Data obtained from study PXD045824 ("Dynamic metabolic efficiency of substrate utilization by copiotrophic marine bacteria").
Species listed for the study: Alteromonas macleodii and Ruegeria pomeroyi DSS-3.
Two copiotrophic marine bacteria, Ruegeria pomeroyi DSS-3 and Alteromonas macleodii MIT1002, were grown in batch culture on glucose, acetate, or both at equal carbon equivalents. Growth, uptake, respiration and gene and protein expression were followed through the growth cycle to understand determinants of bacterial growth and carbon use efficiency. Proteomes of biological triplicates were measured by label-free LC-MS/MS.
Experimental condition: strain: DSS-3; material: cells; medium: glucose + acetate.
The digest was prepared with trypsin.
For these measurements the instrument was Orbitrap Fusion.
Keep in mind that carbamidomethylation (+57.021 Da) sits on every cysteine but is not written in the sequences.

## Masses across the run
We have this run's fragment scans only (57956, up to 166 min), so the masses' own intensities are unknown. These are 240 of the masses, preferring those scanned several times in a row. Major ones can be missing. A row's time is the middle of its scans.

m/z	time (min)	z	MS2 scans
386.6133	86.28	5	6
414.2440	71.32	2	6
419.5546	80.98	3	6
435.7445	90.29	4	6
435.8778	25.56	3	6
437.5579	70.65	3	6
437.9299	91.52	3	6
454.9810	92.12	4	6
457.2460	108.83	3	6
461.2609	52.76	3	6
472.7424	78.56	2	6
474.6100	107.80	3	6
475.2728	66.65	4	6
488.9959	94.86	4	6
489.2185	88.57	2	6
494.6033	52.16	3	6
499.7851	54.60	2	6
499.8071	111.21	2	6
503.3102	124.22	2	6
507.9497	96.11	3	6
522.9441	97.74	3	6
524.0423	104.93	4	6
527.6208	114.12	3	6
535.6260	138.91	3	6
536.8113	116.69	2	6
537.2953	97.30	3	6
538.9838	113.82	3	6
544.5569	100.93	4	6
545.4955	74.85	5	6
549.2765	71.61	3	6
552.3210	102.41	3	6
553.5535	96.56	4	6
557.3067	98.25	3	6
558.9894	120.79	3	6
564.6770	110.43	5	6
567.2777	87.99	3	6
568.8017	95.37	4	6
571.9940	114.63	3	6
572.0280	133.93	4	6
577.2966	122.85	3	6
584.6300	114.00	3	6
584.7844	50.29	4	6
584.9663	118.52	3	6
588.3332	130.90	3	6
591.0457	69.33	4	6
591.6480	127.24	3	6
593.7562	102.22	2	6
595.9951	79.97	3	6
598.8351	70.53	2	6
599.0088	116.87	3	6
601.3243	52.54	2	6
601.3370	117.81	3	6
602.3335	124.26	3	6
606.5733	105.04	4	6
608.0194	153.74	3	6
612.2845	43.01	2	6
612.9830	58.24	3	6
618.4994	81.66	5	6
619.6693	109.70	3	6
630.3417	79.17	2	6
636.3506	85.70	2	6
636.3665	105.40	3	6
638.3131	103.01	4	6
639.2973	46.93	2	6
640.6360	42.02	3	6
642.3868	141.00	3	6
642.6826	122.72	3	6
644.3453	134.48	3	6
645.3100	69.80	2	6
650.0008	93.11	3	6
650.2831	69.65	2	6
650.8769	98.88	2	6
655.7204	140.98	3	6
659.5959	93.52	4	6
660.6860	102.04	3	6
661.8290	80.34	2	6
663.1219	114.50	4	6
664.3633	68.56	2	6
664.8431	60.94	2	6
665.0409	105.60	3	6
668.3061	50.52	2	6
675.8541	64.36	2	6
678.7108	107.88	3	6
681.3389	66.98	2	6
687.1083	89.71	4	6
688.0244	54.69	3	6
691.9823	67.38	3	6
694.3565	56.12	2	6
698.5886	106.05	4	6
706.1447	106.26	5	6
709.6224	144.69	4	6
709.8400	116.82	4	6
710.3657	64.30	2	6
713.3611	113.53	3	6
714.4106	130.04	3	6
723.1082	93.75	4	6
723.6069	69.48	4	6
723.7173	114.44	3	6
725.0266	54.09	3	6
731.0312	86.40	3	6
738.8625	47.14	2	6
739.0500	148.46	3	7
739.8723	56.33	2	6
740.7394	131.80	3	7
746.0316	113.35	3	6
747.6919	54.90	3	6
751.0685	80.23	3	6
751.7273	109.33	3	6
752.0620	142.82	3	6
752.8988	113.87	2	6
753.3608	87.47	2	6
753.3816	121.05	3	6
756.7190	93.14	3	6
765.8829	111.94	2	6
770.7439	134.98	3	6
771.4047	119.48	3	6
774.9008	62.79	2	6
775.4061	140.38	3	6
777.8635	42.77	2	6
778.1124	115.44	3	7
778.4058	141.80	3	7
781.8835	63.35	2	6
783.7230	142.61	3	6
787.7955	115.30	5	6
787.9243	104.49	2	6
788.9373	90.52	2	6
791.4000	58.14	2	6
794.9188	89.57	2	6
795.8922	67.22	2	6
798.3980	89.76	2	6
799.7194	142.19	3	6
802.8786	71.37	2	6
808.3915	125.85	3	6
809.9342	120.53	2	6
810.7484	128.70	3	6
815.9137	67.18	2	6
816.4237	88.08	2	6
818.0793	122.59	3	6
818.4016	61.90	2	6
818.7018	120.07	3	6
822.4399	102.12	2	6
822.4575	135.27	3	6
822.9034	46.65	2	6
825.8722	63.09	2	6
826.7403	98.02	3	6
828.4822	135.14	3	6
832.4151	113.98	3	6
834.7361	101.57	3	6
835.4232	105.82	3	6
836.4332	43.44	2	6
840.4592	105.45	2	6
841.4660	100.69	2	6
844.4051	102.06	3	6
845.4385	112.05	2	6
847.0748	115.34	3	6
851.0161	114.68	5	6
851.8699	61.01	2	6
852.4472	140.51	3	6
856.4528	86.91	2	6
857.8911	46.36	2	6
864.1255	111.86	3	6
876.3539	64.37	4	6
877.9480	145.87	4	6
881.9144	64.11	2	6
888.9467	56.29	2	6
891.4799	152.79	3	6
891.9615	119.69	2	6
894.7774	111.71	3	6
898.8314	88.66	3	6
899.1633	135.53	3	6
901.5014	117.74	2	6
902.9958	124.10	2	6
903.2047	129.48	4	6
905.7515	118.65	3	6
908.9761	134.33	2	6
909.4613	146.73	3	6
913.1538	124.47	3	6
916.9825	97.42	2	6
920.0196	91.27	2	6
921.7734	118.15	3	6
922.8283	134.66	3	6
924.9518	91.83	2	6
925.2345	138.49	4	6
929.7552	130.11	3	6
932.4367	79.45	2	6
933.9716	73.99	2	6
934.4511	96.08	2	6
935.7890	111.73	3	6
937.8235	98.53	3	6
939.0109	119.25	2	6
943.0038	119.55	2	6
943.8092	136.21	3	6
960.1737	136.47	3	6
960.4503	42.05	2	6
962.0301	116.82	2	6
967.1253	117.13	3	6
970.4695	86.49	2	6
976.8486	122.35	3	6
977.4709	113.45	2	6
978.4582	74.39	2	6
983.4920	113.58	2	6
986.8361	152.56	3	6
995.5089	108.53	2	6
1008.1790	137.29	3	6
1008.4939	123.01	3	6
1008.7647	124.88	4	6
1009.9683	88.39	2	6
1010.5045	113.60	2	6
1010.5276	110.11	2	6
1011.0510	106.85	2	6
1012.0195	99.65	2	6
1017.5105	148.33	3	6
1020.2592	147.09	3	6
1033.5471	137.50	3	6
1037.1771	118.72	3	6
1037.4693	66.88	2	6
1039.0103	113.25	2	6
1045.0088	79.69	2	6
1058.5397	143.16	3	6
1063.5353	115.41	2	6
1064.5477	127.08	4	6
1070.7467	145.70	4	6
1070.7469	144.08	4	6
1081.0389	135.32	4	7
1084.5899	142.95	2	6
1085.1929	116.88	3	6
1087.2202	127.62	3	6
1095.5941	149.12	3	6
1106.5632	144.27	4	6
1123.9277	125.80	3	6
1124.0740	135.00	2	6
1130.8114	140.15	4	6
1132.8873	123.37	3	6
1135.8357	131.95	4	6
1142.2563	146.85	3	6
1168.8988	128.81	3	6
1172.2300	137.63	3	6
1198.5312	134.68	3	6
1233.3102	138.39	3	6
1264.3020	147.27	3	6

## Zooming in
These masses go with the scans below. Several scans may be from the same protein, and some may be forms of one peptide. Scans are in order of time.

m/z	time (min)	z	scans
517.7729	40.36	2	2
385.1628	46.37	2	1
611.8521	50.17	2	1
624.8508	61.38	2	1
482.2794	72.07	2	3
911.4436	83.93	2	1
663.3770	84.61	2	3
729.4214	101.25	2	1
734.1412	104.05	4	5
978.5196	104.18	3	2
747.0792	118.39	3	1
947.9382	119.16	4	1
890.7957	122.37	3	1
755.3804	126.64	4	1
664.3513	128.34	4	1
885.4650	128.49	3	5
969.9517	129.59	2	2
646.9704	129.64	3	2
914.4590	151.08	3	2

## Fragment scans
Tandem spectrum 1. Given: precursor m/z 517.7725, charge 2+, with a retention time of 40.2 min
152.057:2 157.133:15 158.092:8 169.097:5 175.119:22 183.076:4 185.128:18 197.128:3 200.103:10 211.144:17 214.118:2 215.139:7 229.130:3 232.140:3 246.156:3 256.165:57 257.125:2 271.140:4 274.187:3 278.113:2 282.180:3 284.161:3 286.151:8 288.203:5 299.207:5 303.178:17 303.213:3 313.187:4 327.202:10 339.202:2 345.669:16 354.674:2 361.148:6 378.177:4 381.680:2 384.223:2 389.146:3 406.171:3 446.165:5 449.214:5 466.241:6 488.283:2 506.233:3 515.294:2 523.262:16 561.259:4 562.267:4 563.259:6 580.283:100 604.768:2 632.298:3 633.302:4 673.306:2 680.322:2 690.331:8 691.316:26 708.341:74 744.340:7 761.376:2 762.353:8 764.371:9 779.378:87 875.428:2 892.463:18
Candidates, best first:
1. AALAQGGYGAR (prob. 99%)
Protein: Citrate lyase, beta subunit (citE, Q5LXD8)
What each peak is: 157.133 is int(AL-CO), 158.092 is y(1)-NH3, 175.119 is y(1), 185.128 is int(AL), 200.103 is int(AQ), 229.130 is y(2)-NH3, 246.156 is y(2), 256.165 is b(3), 257.125 is int(AQG), 278.113 is int(GGY), 286.151 is y(3)-NH3, 299.207 is a(4), 303.178 is y(3), 313.187 is int(LAQ), 327.202 is b(4), 354.674 is y(7)^2+, 381.680 is y(8)-NH3^2+, 384.223 is int(ALAQ), 406.171 is int(QGGY), 449.214 is y(4)-NH3, 466.241 is y(4), 506.233 is y(5)-NH3, 523.262 is y(5), 563.259 is y(6)-NH3, 580.283 is y(6), 691.316 is y(7)-NH3, 708.341 is y(7), 762.353 is y(8)-NH3, 779.378 is y(8), 875.428 is y(9)-NH3, 892.463 is y(9)

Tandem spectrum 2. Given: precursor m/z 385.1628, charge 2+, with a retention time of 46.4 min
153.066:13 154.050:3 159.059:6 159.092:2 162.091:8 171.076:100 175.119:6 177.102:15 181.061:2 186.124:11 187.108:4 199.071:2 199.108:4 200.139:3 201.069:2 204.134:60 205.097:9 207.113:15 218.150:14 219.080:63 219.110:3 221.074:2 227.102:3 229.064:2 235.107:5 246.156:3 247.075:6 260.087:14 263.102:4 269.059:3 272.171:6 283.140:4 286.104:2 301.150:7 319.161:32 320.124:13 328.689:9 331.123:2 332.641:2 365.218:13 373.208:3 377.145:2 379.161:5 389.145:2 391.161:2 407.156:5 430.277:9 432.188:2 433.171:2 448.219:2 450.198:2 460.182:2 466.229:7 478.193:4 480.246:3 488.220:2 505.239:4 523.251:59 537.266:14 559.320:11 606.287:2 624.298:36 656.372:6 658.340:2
Candidates, best first:
1. DMGFDGK (prob. 99%)
Protein: Citrate lyase, beta subunit (citE, Q5LXD8)
What each peak is: 186.124 is y(2)-H2O, 187.108 is y(2)-NH3, 204.134 is y(2), 219.080 is a(2), 229.064 is b(2)-H2O, 247.075 is b(2), 301.150 is y(3)-H2O, 319.161 is y(3), 320.124 is int(GFD), 377.145 is int(GFDG), 448.219 is y(4)-H2O, 466.229 is y(4), 505.239 is y(5)-H2O, 523.251 is y(5)

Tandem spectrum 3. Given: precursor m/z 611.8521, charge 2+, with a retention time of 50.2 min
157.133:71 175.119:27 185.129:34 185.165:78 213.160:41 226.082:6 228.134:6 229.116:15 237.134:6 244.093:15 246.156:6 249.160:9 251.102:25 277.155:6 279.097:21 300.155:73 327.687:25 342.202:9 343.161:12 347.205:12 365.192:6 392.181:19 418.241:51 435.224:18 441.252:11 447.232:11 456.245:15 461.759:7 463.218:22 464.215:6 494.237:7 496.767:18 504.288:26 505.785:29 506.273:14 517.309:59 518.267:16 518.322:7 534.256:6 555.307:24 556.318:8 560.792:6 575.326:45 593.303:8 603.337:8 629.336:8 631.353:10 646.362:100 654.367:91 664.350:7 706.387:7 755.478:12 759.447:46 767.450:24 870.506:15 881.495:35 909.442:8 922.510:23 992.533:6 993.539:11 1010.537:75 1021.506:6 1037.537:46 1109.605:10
Candidates, best first:
1. IVENLHVATAR (prob. 90%)
Protein: Citrate lyase, beta subunit (citE, Q5LXD8)
What each peak is: 175.119 is y(1), 185.165 is a(2), 213.160 is b(2), 226.082 is int(EN-H2O), 228.134 is int(NL), 229.116 is int(VE), 237.134 is int(HV), 244.093 is int(EN), 246.156 is y(2), 327.687 is y(6)^2+, 342.202 is b(3), 343.161 is int(VEN), 347.205 is y(3), 365.192 is int(NLH), 418.241 is y(4), 441.252 is y(8)^2+, 456.245 is b(4), 494.237 is int(ENLH), 496.767 is y(9)-H2O^2+, 517.309 is y(5), 555.307 is y(10)^2+, 603.337 is precursor-NH3^2+, 654.367 is y(6), 706.387 is b(6), 767.450 is y(7), 881.495 is y(8), 992.533 is y(9)-H2O, 1010.537 is y(9), 1109.605 is y(10)
Looks chimeric with: AIDYLAASNRK (2+, m/z 611.33): 185.129 is b(2), 300.155 is b(3), 463.218 is b(4), 504.288 is y(4), 575.326 is y(5), 646.362 is y(6), 759.447 is y(7), 922.510 is y(8), 1037.537 is y(9)

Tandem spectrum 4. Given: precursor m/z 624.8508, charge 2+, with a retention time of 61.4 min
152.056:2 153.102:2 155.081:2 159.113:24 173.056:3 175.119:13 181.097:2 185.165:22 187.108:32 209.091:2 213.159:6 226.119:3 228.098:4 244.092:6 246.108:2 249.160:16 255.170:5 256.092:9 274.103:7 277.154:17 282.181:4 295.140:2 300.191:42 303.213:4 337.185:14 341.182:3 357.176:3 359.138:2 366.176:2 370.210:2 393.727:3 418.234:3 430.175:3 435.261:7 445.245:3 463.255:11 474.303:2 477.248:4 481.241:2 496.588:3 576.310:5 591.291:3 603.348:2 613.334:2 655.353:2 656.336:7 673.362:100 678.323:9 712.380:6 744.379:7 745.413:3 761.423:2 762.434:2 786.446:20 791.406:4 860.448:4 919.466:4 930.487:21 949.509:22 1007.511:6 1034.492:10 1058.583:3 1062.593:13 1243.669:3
Candidates, best first:
1. SVLYIPGSKER (prob. 99%)
Protein: Citrate lyase, beta subunit (citE, Q5LXD8)
What each peak is: 155.081 is int(PG), 159.113 is a(2), 175.119 is y(1), 187.108 is b(2), 249.160 is int(LY-CO), 277.154 is int(LY), 282.181 is b(3)-H2O, 300.191 is b(3), 337.185 is y(6)^2+, 370.210 is int(PGSK), 393.727 is y(7)^2+, 435.261 is a(4), 445.245 is b(4)-H2O, 463.255 is b(4), 576.310 is y(5), 655.353 is y(6)-H2O, 656.336 is y(6)-NH3, 673.362 is y(6), 786.446 is y(7), 949.509 is y(8), 1062.593 is y(9)
Looks chimeric with: LVDGAISNGCLK (2+, m/z 623.82): 213.159 is b(2), 477.248 is y(4), 591.291 is y(5), 678.323 is y(6), 791.406 is y(7), 919.466 is y(9), 1034.492 is y(10)

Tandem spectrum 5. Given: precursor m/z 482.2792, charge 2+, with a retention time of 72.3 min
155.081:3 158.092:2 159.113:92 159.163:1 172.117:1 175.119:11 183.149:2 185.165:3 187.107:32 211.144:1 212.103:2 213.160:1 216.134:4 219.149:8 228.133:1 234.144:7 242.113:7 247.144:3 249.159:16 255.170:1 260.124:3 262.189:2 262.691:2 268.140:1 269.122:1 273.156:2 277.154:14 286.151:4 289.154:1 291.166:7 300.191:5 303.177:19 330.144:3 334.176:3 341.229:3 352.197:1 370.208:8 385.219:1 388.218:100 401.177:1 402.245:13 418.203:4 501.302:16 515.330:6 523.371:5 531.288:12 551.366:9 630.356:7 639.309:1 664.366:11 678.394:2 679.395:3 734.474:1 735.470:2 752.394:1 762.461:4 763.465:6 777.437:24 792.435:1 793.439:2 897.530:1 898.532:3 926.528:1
Compared with scan 4, this peptide measures about 285.14 Da lighter. Recurring here: that scan's b(2) and b(3). Moved by the same mass: scan 4's y(5) to 291.166 (y(3) here), y(6) to 388.218 (y(4) here), y(7) to 501.302 (y(5) here), y(8) to 664.366 (y(6) here).
Candidates, best first:
1. SVLYIPGSK (prob. 99%)
Protein: Citrate lyase, beta subunit (citE, Q5LXD8)
What each peak is: 155.081 is int(PG), 159.113 is a(2), 183.149 is int(IP-CO), 185.165 is int(VL-CO), 187.107 is b(2), 211.144 is int(IP), 213.160 is int(VL), 216.134 is y(2)-H2O, 234.144 is y(2), 242.113 is int(PGS), 249.159 is int(LY-CO), 273.156 is y(3)-H2O, 277.154 is int(LY), 291.166 is y(3), 300.191 is b(3), 370.208 is y(4)-H2O, 388.218 is y(4), 501.302 is y(5), 664.366 is y(6)

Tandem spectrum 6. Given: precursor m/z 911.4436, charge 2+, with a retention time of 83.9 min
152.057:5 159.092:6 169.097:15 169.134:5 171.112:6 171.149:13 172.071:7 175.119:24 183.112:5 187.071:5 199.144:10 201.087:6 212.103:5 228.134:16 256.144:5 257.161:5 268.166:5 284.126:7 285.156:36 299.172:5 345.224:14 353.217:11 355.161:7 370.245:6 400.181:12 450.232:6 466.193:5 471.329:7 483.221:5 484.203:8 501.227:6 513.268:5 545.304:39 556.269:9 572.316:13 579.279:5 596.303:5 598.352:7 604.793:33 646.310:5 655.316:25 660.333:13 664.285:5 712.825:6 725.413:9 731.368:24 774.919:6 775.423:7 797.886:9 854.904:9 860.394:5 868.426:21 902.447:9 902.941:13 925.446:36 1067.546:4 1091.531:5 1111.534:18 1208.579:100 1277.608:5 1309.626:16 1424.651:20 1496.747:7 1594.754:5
Candidates, best first:
1. INGLDTPWGHADAEAVR (prob. 99%)
Protein: Citrate lyase, beta subunit (citE, Q5LXD8)
What each peak is: 159.092 is Imm-W, 171.112 is int(GL), 172.071 is int(NG), 175.119 is y(1), 187.071 is int(AD), 201.087 is int(AE), 228.134 is b(2), 257.161 is a(3), 285.156 is b(3), 345.224 is y(3), 400.181 is int(NGLD), 513.268 is b(5), 545.304 is y(5), 556.269 is y(10)^2+, 596.303 is b(6)-H2O, 604.793 is y(11)^2+, 646.310 is y(12)-H2O^2+, 655.316 is y(12)^2+, 660.333 is y(6), 664.285 is int(PWGHAD), 712.825 is y(13)^2+, 731.368 is y(7), 797.886 is y(15)^2+, 854.904 is y(16)^2+, 868.426 is y(8), 902.447 is precursor-H2O^2+, 902.941 is precursor-NH3^2+, 925.446 is y(9), 1091.531 is b(10), 1111.534 is y(10), 1208.579 is y(11), 1309.626 is y(12), 1424.651 is y(13), 1594.754 is y(15)

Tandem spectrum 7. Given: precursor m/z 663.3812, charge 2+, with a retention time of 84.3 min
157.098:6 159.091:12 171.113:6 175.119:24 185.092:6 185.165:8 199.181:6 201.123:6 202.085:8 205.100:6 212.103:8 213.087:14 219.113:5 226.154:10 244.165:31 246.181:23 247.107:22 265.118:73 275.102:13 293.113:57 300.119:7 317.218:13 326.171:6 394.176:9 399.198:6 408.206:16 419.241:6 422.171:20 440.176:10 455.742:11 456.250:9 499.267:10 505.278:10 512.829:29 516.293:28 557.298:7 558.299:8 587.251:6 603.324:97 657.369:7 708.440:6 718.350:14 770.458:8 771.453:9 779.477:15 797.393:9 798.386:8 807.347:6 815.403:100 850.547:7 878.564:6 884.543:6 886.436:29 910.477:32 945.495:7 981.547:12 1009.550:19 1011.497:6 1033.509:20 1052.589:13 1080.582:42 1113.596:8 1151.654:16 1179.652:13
Candidates, best first:
1. WDERPLLVAVK (prob. 98%)
Protein: 3-methylmercaptopropionyl-CoA ligase (dmdB, Q5LRT0)
What each peak is: 159.091 is Imm-W, 246.181 is y(2), 317.218 is y(3), 399.198 is b(6)^2+, 455.742 is b(7)^2+, 505.278 is b(8)^2+, 512.829 is y(9)^2+, 587.251 is b(4), 797.393 is b(6), 910.477 is b(7), 981.547 is a(8), 1009.550 is b(8), 1052.589 is a(9), 1080.582 is b(9), 1151.654 is a(10), 1179.652 is b(10)
Looks chimeric with: EYFAPDSPPFR (2+, m/z 663.31): 175.119 is y(1), 293.113 is b(2), 419.241 is y(3), 516.293 is y(4), 603.324 is y(5), 718.350 is y(6), 815.403 is y(7), 886.436 is y(8), 1033.509 is y(9)

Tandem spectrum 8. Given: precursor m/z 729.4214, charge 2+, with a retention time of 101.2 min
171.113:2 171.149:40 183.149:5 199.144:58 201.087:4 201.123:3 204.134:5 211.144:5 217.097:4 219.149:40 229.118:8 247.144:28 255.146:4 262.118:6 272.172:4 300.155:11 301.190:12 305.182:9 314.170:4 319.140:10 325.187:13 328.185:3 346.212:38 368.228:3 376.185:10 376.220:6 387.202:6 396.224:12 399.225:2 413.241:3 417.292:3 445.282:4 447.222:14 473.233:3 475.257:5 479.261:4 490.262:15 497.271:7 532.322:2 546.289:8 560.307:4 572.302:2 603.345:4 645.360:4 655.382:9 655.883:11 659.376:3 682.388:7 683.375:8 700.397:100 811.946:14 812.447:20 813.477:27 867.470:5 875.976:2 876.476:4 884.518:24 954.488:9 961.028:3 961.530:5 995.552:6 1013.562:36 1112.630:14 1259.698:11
Candidates, best first:
1. VVFVEALPLNATGK (prob. 99%)
Protein: 3-methylmercaptopropionyl-CoA ligase (dmdB, Q5LRT0)
What each peak is: 171.149 is a(2), 183.149 is int(LP-CO), 199.144 is b(2), 201.087 is int(EA), 201.123 is int(VE-CO), 204.134 is y(2), 211.144 is int(LP), 219.149 is int(VF-CO), 229.118 is int(VE), 247.144 is int(VF), 300.155 is int(VEA), 305.182 is y(3), 314.170 is int(EAL), 325.187 is int(PLN), 346.212 is b(3), 376.185 is int(FVE), 376.220 is y(4), 396.224 is int(PLNA), 413.241 is int(VEAL), 445.282 is b(4), 447.222 is int(FVEA), 473.233 is y(5)-NH3, 475.257 is int(VFVE), 490.262 is y(5), 497.271 is int(PLNAT), 603.345 is y(6), 645.360 is b(6), 682.388 is y(7)-H2O, 683.375 is y(7)-NH3, 700.397 is y(7), 813.477 is y(8), 884.518 is y(9), 995.552 is y(10)-H2O, 1013.562 is y(10), 1112.630 is y(11), 1259.698 is y(12)

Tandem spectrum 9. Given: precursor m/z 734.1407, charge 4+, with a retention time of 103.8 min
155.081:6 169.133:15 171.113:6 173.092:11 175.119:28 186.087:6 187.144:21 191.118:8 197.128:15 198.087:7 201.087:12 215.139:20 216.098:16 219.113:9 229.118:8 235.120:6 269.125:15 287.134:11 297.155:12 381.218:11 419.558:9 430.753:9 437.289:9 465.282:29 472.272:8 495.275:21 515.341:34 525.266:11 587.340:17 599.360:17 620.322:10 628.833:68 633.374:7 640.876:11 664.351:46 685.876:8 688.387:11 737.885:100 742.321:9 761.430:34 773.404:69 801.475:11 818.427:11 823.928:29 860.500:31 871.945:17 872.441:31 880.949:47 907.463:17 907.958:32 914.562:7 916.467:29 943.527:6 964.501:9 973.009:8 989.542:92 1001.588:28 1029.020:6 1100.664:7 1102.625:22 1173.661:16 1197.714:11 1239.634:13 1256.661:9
Candidates, best first:
1. TLIHPAQVEIANTAFAPSEAEIDLARR (prob. 99%)
Protein: Citrate lyase, beta subunit (citE, Q5LXD8)
What each peak is: 155.081 is int(TA-H2O), 173.092 is int(TA), 175.119 is y(1), 186.087 is int(AN), 187.144 is a(2), 191.118 is int(AF-CO), 197.128 is b(2)-H2O, 198.087 is int(NT-H2O), 201.087 is int(EA), 215.139 is b(2), 216.098 is int(NT), 219.113 is int(AF), 229.118 is int(VE), 235.120 is int(HP), 269.125 is int(ANT-H2O), 287.134 is int(ANT), 297.155 is int(PAQ), 381.218 is b(7)^2+, 419.558 is y(11)^3+, 430.753 is b(8)^2+, 437.289 is a(4), 465.282 is b(4), 472.272 is y(8)^2+, 495.275 is b(9)^2+, 515.341 is y(4), 525.266 is int(PAQVE), 587.340 is b(11)^2+, 620.322 is y(11)-NH3^2+, 628.833 is y(11)^2+, 633.374 is b(6), 664.351 is y(12)^2+, 685.876 is b(13)-H2O^2+, 737.885 is y(13)^2+, 761.430 is b(7), 773.404 is y(14)^2+, 823.928 is y(15)^2+, 860.500 is b(8), 871.945 is y(16)-H2O^2+, 872.441 is y(16)-NH3^2+, 880.949 is y(16)^2+, 907.463 is y(17)-H2O^2+, 907.958 is y(17)-NH3^2+, 916.467 is y(17)^2+, 943.527 is y(8), 964.501 is y(18)-NH3^2+, 973.009 is y(18)^2+, 989.542 is b(9), 1029.020 is y(19)-NH3^2+, 1102.625 is b(10), 1173.661 is b(11), 1239.634 is y(11)-NH3, 1256.661 is y(11)

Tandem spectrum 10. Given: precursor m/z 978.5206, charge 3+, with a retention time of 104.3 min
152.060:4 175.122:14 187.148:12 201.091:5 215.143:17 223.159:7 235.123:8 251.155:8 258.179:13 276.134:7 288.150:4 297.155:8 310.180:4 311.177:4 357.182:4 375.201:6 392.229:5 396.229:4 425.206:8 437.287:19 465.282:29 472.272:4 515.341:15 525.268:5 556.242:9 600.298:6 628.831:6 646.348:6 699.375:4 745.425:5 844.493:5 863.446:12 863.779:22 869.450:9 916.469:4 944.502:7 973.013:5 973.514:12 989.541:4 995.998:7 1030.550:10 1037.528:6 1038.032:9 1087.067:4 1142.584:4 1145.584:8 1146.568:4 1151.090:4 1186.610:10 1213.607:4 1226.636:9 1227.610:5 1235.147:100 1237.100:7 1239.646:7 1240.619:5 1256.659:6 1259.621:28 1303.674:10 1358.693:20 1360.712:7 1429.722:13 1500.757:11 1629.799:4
The same neutral mass as scan 9, in a different charge state. Recurring here: scan 9's b(9), y(1), y(4), y(8)^2+, y(11), y(11)^2+, y(17)^2+ and y(18)^2+.
Candidates, best first:
1. TLIHPAQVEIANTAFAPSEAEIDLARR (prob. 99%)
Protein: Citrate lyase, beta subunit (citE, Q5LXD8)
What each peak is: 175.122 is y(1), 187.148 is a(2), 215.143 is b(2), 258.179 is y(4)^2+, 297.155 is int(PAQ), 437.287 is a(4), 465.282 is b(4), 472.272 is y(8)^2+, 515.341 is y(4), 525.268 is int(PAQVE), 628.831 is y(11)^2+, 869.450 is y(24)^3+, 916.469 is y(17)^2+, 973.013 is y(18)^2+, 973.514 is y(18)^2+ M+1, 989.541 is b(9), 995.998 is b(19)^2+, 1037.528 is y(19)^2+, 1038.032 is y(19)^2+ M+1, 1087.067 is y(20)^2+, 1142.584 is y(10)-NH3, 1151.090 is y(21)^2+, 1186.610 is y(22)^2+, 1226.636 is y(23)-NH3^2+, 1235.147 is y(23)^2+, 1239.646 is y(11)-NH3, 1256.659 is y(11), 1303.674 is y(24)^2+, 1629.799 is y(15)-NH3

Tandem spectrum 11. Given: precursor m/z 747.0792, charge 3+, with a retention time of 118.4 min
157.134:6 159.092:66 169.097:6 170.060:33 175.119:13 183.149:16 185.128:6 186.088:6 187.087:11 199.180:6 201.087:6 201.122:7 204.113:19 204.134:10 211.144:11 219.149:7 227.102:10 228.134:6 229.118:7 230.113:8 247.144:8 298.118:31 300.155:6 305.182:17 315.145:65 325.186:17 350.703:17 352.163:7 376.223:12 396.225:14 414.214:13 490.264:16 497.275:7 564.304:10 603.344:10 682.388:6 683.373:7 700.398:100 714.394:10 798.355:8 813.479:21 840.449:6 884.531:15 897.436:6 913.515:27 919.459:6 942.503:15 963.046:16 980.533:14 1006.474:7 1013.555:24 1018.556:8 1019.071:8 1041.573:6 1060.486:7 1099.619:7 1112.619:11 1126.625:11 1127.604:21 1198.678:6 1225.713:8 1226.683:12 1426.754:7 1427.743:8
Compared with scan 8, this peptide measures about 781.39 Da heavier. Shared peaks include scan 8's y(4), y(5), y(6), y(7), y(8), y(9), y(10) and y(11). Moved by the same mass: scan 8's b(2) to 980.533 (b(8) here), b(3) to 1127.604 (b(9) here), b(4) to 1226.683 (b(10) here), b(6) to 1426.754 (b(12) here).
Candidates, best first:
1. WQVPDRVVFVEALPLNATGK (prob. 99%)
Protein: 3-methylmercaptopropionyl-CoA ligase (dmdB, Q5LRT0)
What each peak is: 157.134 is int(AL-CO), 159.092 is Imm-W, 183.149 is int(LP-CO), 185.128 is int(AL), 186.088 is int(NA), 201.087 is int(EA), 201.122 is int(VE-CO), 204.134 is y(2), 211.144 is int(LP), 219.149 is int(VF-CO), 228.134 is int(QV), 229.118 is int(VE), 230.113 is int(ATG), 247.144 is int(VF), 298.118 is b(2)-NH3, 300.155 is int(VEA), 305.182 is y(3), 315.145 is b(2), 325.186 is int(QVP), 350.703 is y(7)^2+, 376.223 is y(4), 396.225 is int(PLNA), 414.214 is b(3), 490.264 is y(5), 497.275 is int(PLNAT), 564.304 is b(9)^2+, 603.344 is y(6), 682.388 is y(7)-H2O, 683.373 is y(7)-NH3, 700.398 is y(7), 714.394 is int(PDRVVF), 813.479 is y(8), 884.531 is y(9), 913.515 is y(17)^2+, 963.046 is y(18)^2+, 980.533 is b(8), 1013.555 is y(10), 1018.556 is b(18)^2+, 1112.619 is y(11), 1127.604 is b(9), 1198.678 is a(10), 1226.683 is b(10), 1426.754 is b(12)

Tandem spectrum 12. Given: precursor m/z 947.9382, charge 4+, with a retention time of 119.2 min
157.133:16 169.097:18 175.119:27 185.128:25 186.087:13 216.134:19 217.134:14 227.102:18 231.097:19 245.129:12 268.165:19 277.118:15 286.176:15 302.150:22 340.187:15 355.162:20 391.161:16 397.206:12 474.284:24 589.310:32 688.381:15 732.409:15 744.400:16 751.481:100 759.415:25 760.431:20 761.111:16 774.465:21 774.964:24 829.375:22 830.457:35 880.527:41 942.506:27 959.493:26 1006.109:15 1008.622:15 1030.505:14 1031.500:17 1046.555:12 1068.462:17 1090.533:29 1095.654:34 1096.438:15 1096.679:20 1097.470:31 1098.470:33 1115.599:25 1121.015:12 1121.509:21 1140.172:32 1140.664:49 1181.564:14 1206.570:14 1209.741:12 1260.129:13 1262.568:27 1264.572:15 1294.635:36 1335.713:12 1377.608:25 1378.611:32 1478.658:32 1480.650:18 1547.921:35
Candidates, best first: no reliable match
Several fragments fit a peptide of similar m/z: ATFENPGDHVLLPEIISKEPLGPLVR (3+, m/z 947.85): 175.119 is y(1), 751.481 is y(7), 880.527 is y(8), 1008.622 is y(9), 1095.654 is y(10), 1181.564 is b(11), 1294.635 is b(12), 1547.921 is y(14)

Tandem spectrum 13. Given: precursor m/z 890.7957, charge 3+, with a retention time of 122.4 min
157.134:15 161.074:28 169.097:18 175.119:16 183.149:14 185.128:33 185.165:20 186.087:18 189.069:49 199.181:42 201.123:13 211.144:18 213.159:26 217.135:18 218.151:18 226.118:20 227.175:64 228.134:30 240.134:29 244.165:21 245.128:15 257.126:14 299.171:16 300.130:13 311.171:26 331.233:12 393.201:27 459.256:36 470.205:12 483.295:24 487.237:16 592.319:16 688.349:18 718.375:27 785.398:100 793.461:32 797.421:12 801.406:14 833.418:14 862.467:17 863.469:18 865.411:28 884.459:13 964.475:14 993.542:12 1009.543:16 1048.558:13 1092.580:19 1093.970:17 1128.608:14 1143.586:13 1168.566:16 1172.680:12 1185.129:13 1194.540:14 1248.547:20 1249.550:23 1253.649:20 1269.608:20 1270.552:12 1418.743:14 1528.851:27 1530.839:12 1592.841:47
Candidates, best first:
1. GMLNAAQIAAHPLLTGFVM(+15.99)GTNDLAK (prob. 90%)
Protein: Citrate lyase, beta subunit (citE, Q5LXD8)
What each peak is: 161.074 is a(2), 189.069 is b(2), 201.123 is y(2)-NH3, 218.151 is y(2), 257.126 is int(NAA), 299.171 is int(LNA), 331.233 is y(3), 470.205 is b(5)-NH3, 487.237 is b(5), 718.375 is y(7), 801.406 is y(8)-CH4SO, 865.411 is y(8), 964.475 is y(9), 1048.558 is y(20)-NH3^2+, 1092.580 is y(21)^2+, 1168.566 is y(11), 1185.129 is y(23)^2+, 1253.649 is b(25)-H2O^2+, 1269.608 is y(12), 1592.841 is y(15)

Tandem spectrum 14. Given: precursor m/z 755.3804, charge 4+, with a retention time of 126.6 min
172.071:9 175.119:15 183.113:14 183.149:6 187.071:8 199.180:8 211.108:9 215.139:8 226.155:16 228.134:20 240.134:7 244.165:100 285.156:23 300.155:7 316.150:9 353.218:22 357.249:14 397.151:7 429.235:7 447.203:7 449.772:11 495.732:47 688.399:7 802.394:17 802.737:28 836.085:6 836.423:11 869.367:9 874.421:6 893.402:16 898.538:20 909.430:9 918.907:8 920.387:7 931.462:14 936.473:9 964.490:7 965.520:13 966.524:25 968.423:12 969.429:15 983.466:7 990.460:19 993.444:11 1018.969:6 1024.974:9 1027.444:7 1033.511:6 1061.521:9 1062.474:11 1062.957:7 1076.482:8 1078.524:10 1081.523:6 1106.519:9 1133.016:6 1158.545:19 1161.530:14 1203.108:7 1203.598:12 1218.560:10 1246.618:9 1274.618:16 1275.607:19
Relative to scan 6, this peptide measures about 1196.62 Da heavier. Shared peaks include that scan's b(2) and b(3). Shifted by that mass, divided by the ion's charge: that scan's y(11)^2+ to 1203.108 (y(22)^2+ here).
Candidates, best first:
1. INGLDTPWGHADAEAVRDMDADVVLLPK (prob. 90%)
Protein: Citrate lyase, beta subunit (citE, Q5LXD8)
What each peak is: 211.108 is b(2)-NH3, 226.155 is y(2)-H2O, 228.134 is b(2), 244.165 is y(2), 285.156 is b(3), 300.155 is int(EAV), 357.249 is y(3), 802.394 is y(22)^3+, 836.085 is y(23)^3+, 836.423 is y(23)^3+ M+1, 874.421 is y(24)^3+, 964.490 is y(18)^2+, 1061.521 is y(20)^2+, 1203.108 is y(22)^2+

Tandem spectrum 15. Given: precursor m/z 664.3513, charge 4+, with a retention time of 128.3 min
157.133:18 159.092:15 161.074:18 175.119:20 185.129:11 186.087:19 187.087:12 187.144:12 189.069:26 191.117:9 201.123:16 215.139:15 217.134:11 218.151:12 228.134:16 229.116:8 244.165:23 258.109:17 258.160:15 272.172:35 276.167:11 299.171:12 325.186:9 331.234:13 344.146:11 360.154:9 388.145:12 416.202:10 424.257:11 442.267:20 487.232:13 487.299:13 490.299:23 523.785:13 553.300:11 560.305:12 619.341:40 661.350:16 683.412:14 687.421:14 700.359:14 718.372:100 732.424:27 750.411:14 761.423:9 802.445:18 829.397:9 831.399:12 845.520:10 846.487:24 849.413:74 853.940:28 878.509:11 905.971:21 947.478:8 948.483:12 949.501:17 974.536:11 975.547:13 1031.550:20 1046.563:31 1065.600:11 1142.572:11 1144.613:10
Relative to scan 13, this peptide measures about 15.99 Da lighter. The peaks in common include that scan's b(2), b(5), y(2), y(3) and y(7). Moved by the same mass: scan 13's y(8) to 849.413, y(9) to 948.483.
Candidates, best first:
1. GMLNAAQIAAHPLLTGFVMGTNDLAK (prob. 90%)
Protein: Citrate lyase, beta subunit (citE, Q5LXD8)
What each peak is: 161.074 is a(2), 189.069 is b(2), 201.123 is y(2)-NH3, 218.151 is y(2), 299.171 is int(LNA), 331.234 is y(3), 388.145 is int(GTND), 416.202 is b(4), 487.232 is b(5), 560.305 is y(5), 661.350 is y(6), 700.359 is y(7)-H2O, 718.372 is y(7), 831.399 is y(8)-H2O, 849.413 is y(8), 948.483 is y(9)

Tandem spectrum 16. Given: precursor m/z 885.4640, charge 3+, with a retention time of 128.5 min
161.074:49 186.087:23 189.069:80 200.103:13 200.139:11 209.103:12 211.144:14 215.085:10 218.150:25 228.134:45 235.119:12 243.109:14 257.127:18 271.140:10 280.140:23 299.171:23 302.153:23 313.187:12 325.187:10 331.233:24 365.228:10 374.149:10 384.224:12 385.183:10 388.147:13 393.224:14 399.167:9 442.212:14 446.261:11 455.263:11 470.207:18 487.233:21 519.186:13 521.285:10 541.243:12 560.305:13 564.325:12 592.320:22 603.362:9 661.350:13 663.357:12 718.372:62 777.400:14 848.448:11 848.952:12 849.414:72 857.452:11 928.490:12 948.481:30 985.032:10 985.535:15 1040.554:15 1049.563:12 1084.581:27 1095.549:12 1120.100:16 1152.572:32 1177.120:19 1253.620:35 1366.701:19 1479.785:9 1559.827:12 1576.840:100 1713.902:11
The same neutral mass as scan 15, at another charge and at about the same time. Shared peaks include that scan's b(5), y(2), y(3), y(5), y(6), y(7), y(8) and y(9).
Candidates, best first:
1. GMLNAAQIAAHPLLTGFVMGTNDLAK (prob. 99%)
Protein: Citrate lyase, beta subunit (citE, Q5LXD8)
What each peak is: 161.074 is a(2), 186.087 is int(NA), 189.069 is b(2), 200.103 is int(AQ), 200.139 is y(2)-H2O, 209.103 is int(AH), 211.144 is int(PL), 218.150 is y(2), 228.134 is int(LN), 235.119 is int(HP), 271.140 is int(AAQ), 280.140 is int(AAH), 299.171 is int(LNA), 302.153 is b(3), 313.187 is int(AQI), 331.233 is y(3), 384.224 is int(AAQI), 385.183 is int(NAAQ), 388.147 is int(GTND), 393.224 is int(IAAH), 399.167 is b(4)-NH3, 446.261 is y(4), 470.207 is b(5)-NH3, 487.233 is b(5), 541.243 is b(6)-NH3, 560.305 is y(5), 661.350 is y(6), 718.372 is y(7), 848.448 is y(16)-H2O^2+, 848.952 is y(16)-H2O^2+ M+1, 849.414 is y(8), 857.452 is y(16)^2+, 928.490 is y(18)^2+, 948.481 is y(9), 985.032 is y(19)^2+, 985.535 is y(19)^2+ M+1, 1040.554 is y(20)-NH3^2+, 1084.581 is y(21)^2+, 1095.549 is y(10), 1120.100 is y(22)^2+, 1152.572 is y(11), 1177.120 is y(23)^2+, 1253.620 is y(12), 1366.701 is y(13), 1479.785 is y(14), 1559.827 is b(16), 1576.840 is y(15), 1713.902 is y(16)

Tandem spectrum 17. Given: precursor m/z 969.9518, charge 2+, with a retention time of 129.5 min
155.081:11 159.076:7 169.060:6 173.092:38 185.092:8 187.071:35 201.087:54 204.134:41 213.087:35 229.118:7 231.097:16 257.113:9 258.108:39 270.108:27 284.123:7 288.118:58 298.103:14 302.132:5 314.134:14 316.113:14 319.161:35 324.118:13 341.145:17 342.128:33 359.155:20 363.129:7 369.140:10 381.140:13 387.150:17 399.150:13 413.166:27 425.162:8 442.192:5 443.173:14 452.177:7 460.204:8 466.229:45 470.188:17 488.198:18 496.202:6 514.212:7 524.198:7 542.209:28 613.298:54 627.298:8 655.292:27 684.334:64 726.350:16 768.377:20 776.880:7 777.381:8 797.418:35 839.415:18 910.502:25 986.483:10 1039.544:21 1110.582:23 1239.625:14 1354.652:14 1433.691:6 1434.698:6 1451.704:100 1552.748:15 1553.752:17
Candidates, best first:
1. AEGETPDEAELLAFFDGK (prob. 99%)
Protein: 3-methylmercaptopropionyl-CoA ligase (dmdB, Q5LRT0)
What each peak is: 159.076 is int(EG-CO), 169.060 is int(EG-H2O), 173.092 is a(2), 185.092 is int(PD-CO), 187.071 is int(EG), 201.087 is b(2), 204.134 is y(2), 213.087 is int(PD), 231.097 is int(ET), 258.108 is b(3), 270.108 is int(GET-H2O), 288.118 is int(GET), 298.103 is int(EGE-H2O), 302.132 is y(3)-NH3, 314.134 is int(TPD), 316.113 is int(EGE), 319.161 is y(3), 324.118 is int(PDE-H2O), 342.128 is int(PDE), 359.155 is a(4), 369.140 is b(4)-H2O, 387.150 is b(4), 413.166 is int(PDEA), 460.204 is a(5), 466.229 is y(4), 470.188 is b(5)-H2O, 488.198 is b(5), 542.209 is int(PDEAE), 613.298 is y(5), 655.292 is int(PDEAEL), 684.334 is y(6), 726.350 is y(13)^2+, 776.880 is y(14)^2+, 777.381 is y(14)^2+ M+1, 797.418 is y(7), 910.502 is y(8), 1039.544 is y(9), 1110.582 is y(10), 1239.625 is y(11), 1354.652 is y(12), 1433.691 is y(13)-H2O, 1434.698 is y(13)-H2O M+1, 1451.704 is y(13), 1552.748 is y(14), 1553.752 is y(14) M+1

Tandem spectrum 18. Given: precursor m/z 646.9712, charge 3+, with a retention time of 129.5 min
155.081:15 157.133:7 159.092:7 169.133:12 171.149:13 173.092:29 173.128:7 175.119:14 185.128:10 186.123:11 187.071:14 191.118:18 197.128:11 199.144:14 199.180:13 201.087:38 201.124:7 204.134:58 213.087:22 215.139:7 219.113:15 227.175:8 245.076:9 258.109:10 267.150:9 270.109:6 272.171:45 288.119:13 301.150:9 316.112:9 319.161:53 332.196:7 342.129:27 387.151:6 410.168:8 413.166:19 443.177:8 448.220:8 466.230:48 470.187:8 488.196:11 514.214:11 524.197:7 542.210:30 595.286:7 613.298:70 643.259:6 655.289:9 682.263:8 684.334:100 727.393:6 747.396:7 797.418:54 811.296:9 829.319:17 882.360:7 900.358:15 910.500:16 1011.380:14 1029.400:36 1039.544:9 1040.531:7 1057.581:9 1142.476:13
The same neutral mass as scan 17, in a different charge state and at about the same time. Recurring here: that scan's y(2), y(3), y(4), y(5), y(6), y(7), y(8) and y(9).
Candidates, best first:
1. AEGETPDEAELLAFFDGK (prob. 99%)
Protein: 3-methylmercaptopropionyl-CoA ligase (dmdB, Q5LRT0)
What each peak is: 157.133 is int(LA-CO), 173.092 is a(2), 185.128 is int(LA), 186.123 is y(2)-H2O, 187.071 is int(EG), 191.118 is int(AF-CO), 199.180 is int(LL-CO), 201.087 is b(2), 204.134 is y(2), 213.087 is int(PD), 219.113 is int(AF), 227.175 is int(LL), 245.076 is int(DE), 258.109 is b(3), 270.109 is int(GET-H2O), 288.119 is int(GET), 301.150 is y(3)-H2O, 316.112 is int(EGE), 319.161 is y(3), 332.196 is int(LAF), 342.129 is int(PDE), 387.151 is b(4), 410.168 is int(FFD), 413.166 is int(PDEA), 443.177 is int(ETPD), 448.220 is y(4)-H2O, 466.230 is y(4), 470.187 is b(5)-H2O, 488.196 is b(5), 542.210 is int(PDEAE), 595.286 is y(5)-H2O, 613.298 is y(5), 655.289 is int(PDEAEL), 682.263 is b(7)-H2O, 684.334 is y(6), 797.418 is y(7), 829.319 is b(8), 900.358 is b(9), 910.500 is y(8), 1011.380 is b(10)-H2O, 1029.400 is b(10), 1039.544 is y(9), 1142.476 is b(11)

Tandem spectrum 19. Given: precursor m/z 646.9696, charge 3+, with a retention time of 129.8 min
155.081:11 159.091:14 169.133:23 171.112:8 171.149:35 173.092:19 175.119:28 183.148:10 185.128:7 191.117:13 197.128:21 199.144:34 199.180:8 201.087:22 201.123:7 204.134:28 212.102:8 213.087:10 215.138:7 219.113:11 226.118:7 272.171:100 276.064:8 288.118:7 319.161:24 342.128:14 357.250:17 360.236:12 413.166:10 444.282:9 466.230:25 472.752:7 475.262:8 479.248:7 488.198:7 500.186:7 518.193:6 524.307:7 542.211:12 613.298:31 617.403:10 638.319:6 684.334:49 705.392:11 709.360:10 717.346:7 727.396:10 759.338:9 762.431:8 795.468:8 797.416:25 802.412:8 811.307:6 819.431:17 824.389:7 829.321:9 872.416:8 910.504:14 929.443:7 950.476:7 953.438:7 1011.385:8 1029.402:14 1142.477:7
The same neutral mass as scan 17, at another charge and at about the same time. Recurring here: scan 17's b(5), y(2), y(3), y(4), y(5), y(6), y(7) and y(8).
Candidates, best first:
1. AEGETPDEAELLAFFDGK (prob. 99%)
Protein: 3-methylmercaptopropionyl-CoA ligase (dmdB, Q5LRT0)
What each peak is: 173.092 is a(2), 201.087 is b(2), 204.134 is y(2), 288.118 is int(GET), 319.161 is y(3), 342.128 is int(PDE), 413.166 is int(PDEA), 466.230 is y(4), 488.198 is b(5), 542.211 is int(PDEAE), 613.298 is y(5), 684.334 is y(6), 717.346 is y(13)-H2O^2+, 797.416 is y(7), 811.307 is b(8)-H2O, 829.321 is b(8), 910.504 is y(8), 1011.385 is b(10)-H2O, 1029.402 is b(10), 1142.477 is b(11)
Looks chimeric with: QICDLELLMNGGFSPLK (3+, m/z 645.66): 357.250 is y(3), 444.282 is y(4), 705.392 is y(7), 759.338 is b(6), 819.431 is y(8), 872.416 is b(7), 950.476 is y(9)

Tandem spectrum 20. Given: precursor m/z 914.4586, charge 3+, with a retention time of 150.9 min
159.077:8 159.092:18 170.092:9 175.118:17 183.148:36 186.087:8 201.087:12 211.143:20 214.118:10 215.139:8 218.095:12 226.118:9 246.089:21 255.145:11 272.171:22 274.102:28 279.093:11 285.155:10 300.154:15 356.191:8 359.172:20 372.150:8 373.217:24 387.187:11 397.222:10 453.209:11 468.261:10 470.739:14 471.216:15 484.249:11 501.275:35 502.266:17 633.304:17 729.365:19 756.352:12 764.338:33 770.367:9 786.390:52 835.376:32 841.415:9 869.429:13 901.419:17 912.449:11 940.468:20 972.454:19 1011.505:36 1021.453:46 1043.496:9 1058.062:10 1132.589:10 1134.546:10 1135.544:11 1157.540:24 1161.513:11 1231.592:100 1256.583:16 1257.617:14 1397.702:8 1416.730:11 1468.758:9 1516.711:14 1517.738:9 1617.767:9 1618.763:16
Candidates, best first:
1. VGGAADVDALAAITGDLPIWAMMETPR (prob. 99%)
Protein: Citrate lyase, beta subunit (citE, Q5LXD8)
What each peak is: 159.077 is int(TG), 159.092 is Imm-W, 175.118 is y(1), 183.148 is int(LP-CO), 186.087 is int(GGA), 211.143 is int(LP), 214.118 is b(3), 215.139 is int(IT), 255.145 is y(2)-NH3, 272.171 is y(2), 274.102 is int(TGD), 285.155 is b(4), 300.154 is int(DAL), 356.191 is b(5), 373.217 is y(3), 387.187 is int(ITGD), 397.222 is int(PIW), 453.209 is b(6)-H2O, 468.261 is int(PIWA), 471.216 is b(6), 484.249 is y(4)-H2O, 502.266 is y(4), 633.304 is y(5), 756.352 is b(9), 764.338 is y(6), 835.376 is y(7), 869.429 is b(10), 940.468 is b(11), 1011.505 is b(12), 1021.453 is y(8), 1134.546 is y(9), 1135.544 is y(9) M+1, 1231.592 is y(10), 1397.702 is b(16), 1516.711 is y(13), 1617.767 is y(14), 1618.763 is y(14) M+1

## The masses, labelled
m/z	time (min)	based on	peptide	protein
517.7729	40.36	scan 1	AALAQGGYGAR	citE
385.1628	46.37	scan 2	DMGFDGK	citE
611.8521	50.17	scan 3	IVENLHVATAR	citE
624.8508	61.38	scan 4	SVLYIPGSKER	citE
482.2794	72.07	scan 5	SVLYIPGSK	citE
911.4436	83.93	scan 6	INGLDTPWGHADAEAVR	citE
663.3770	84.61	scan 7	WDERPLLVAVK	dmdB
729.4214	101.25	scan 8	VVFVEALPLNATGK	dmdB
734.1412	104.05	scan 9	TLIHPAQVEIANTAFAPSEAEIDLARR	citE
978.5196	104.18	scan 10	TLIHPAQVEIANTAFAPSEAEIDLARR	citE
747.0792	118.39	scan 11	WQVPDRVVFVEALPLNATGK	dmdB
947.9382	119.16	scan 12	unknown	-
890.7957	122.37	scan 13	GMLNAAQIAAHPLLTGFVM(+15.99)GTNDLAK	citE
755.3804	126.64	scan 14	INGLDTPWGHADAEAVRDMDADVVLLPK	citE
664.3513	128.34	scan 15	GMLNAAQIAAHPLLTGFVMGTNDLAK	citE
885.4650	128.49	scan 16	GMLNAAQIAAHPLLTGFVMGTNDLAK	citE
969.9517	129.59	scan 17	AEGETPDEAELLAFFDGK	dmdB
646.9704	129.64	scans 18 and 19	AEGETPDEAELLAFFDGK	dmdB
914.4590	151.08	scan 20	VGGAADVDALAAITGDLPIWAMMETPR	citE

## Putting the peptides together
- Scans 1, 2, 3, 4, 5, 6, 9, 10, 13, 14, 15, 16 and 20: 10 peptides of Citrate lyase, beta subunit (citE, Q5LXD8). These scans cover residues 10-20, 55-65, 71-151, 205-238 and 260-270 of its 285 residues.
- Scans 7, 8, 11, 17, 18 and 19: 4 peptides of 3-methylmercaptopropionyl-CoA ligase (dmdB, Q5LRT0). These scans cover residues 472-500 and 504-523 of its 539 residues.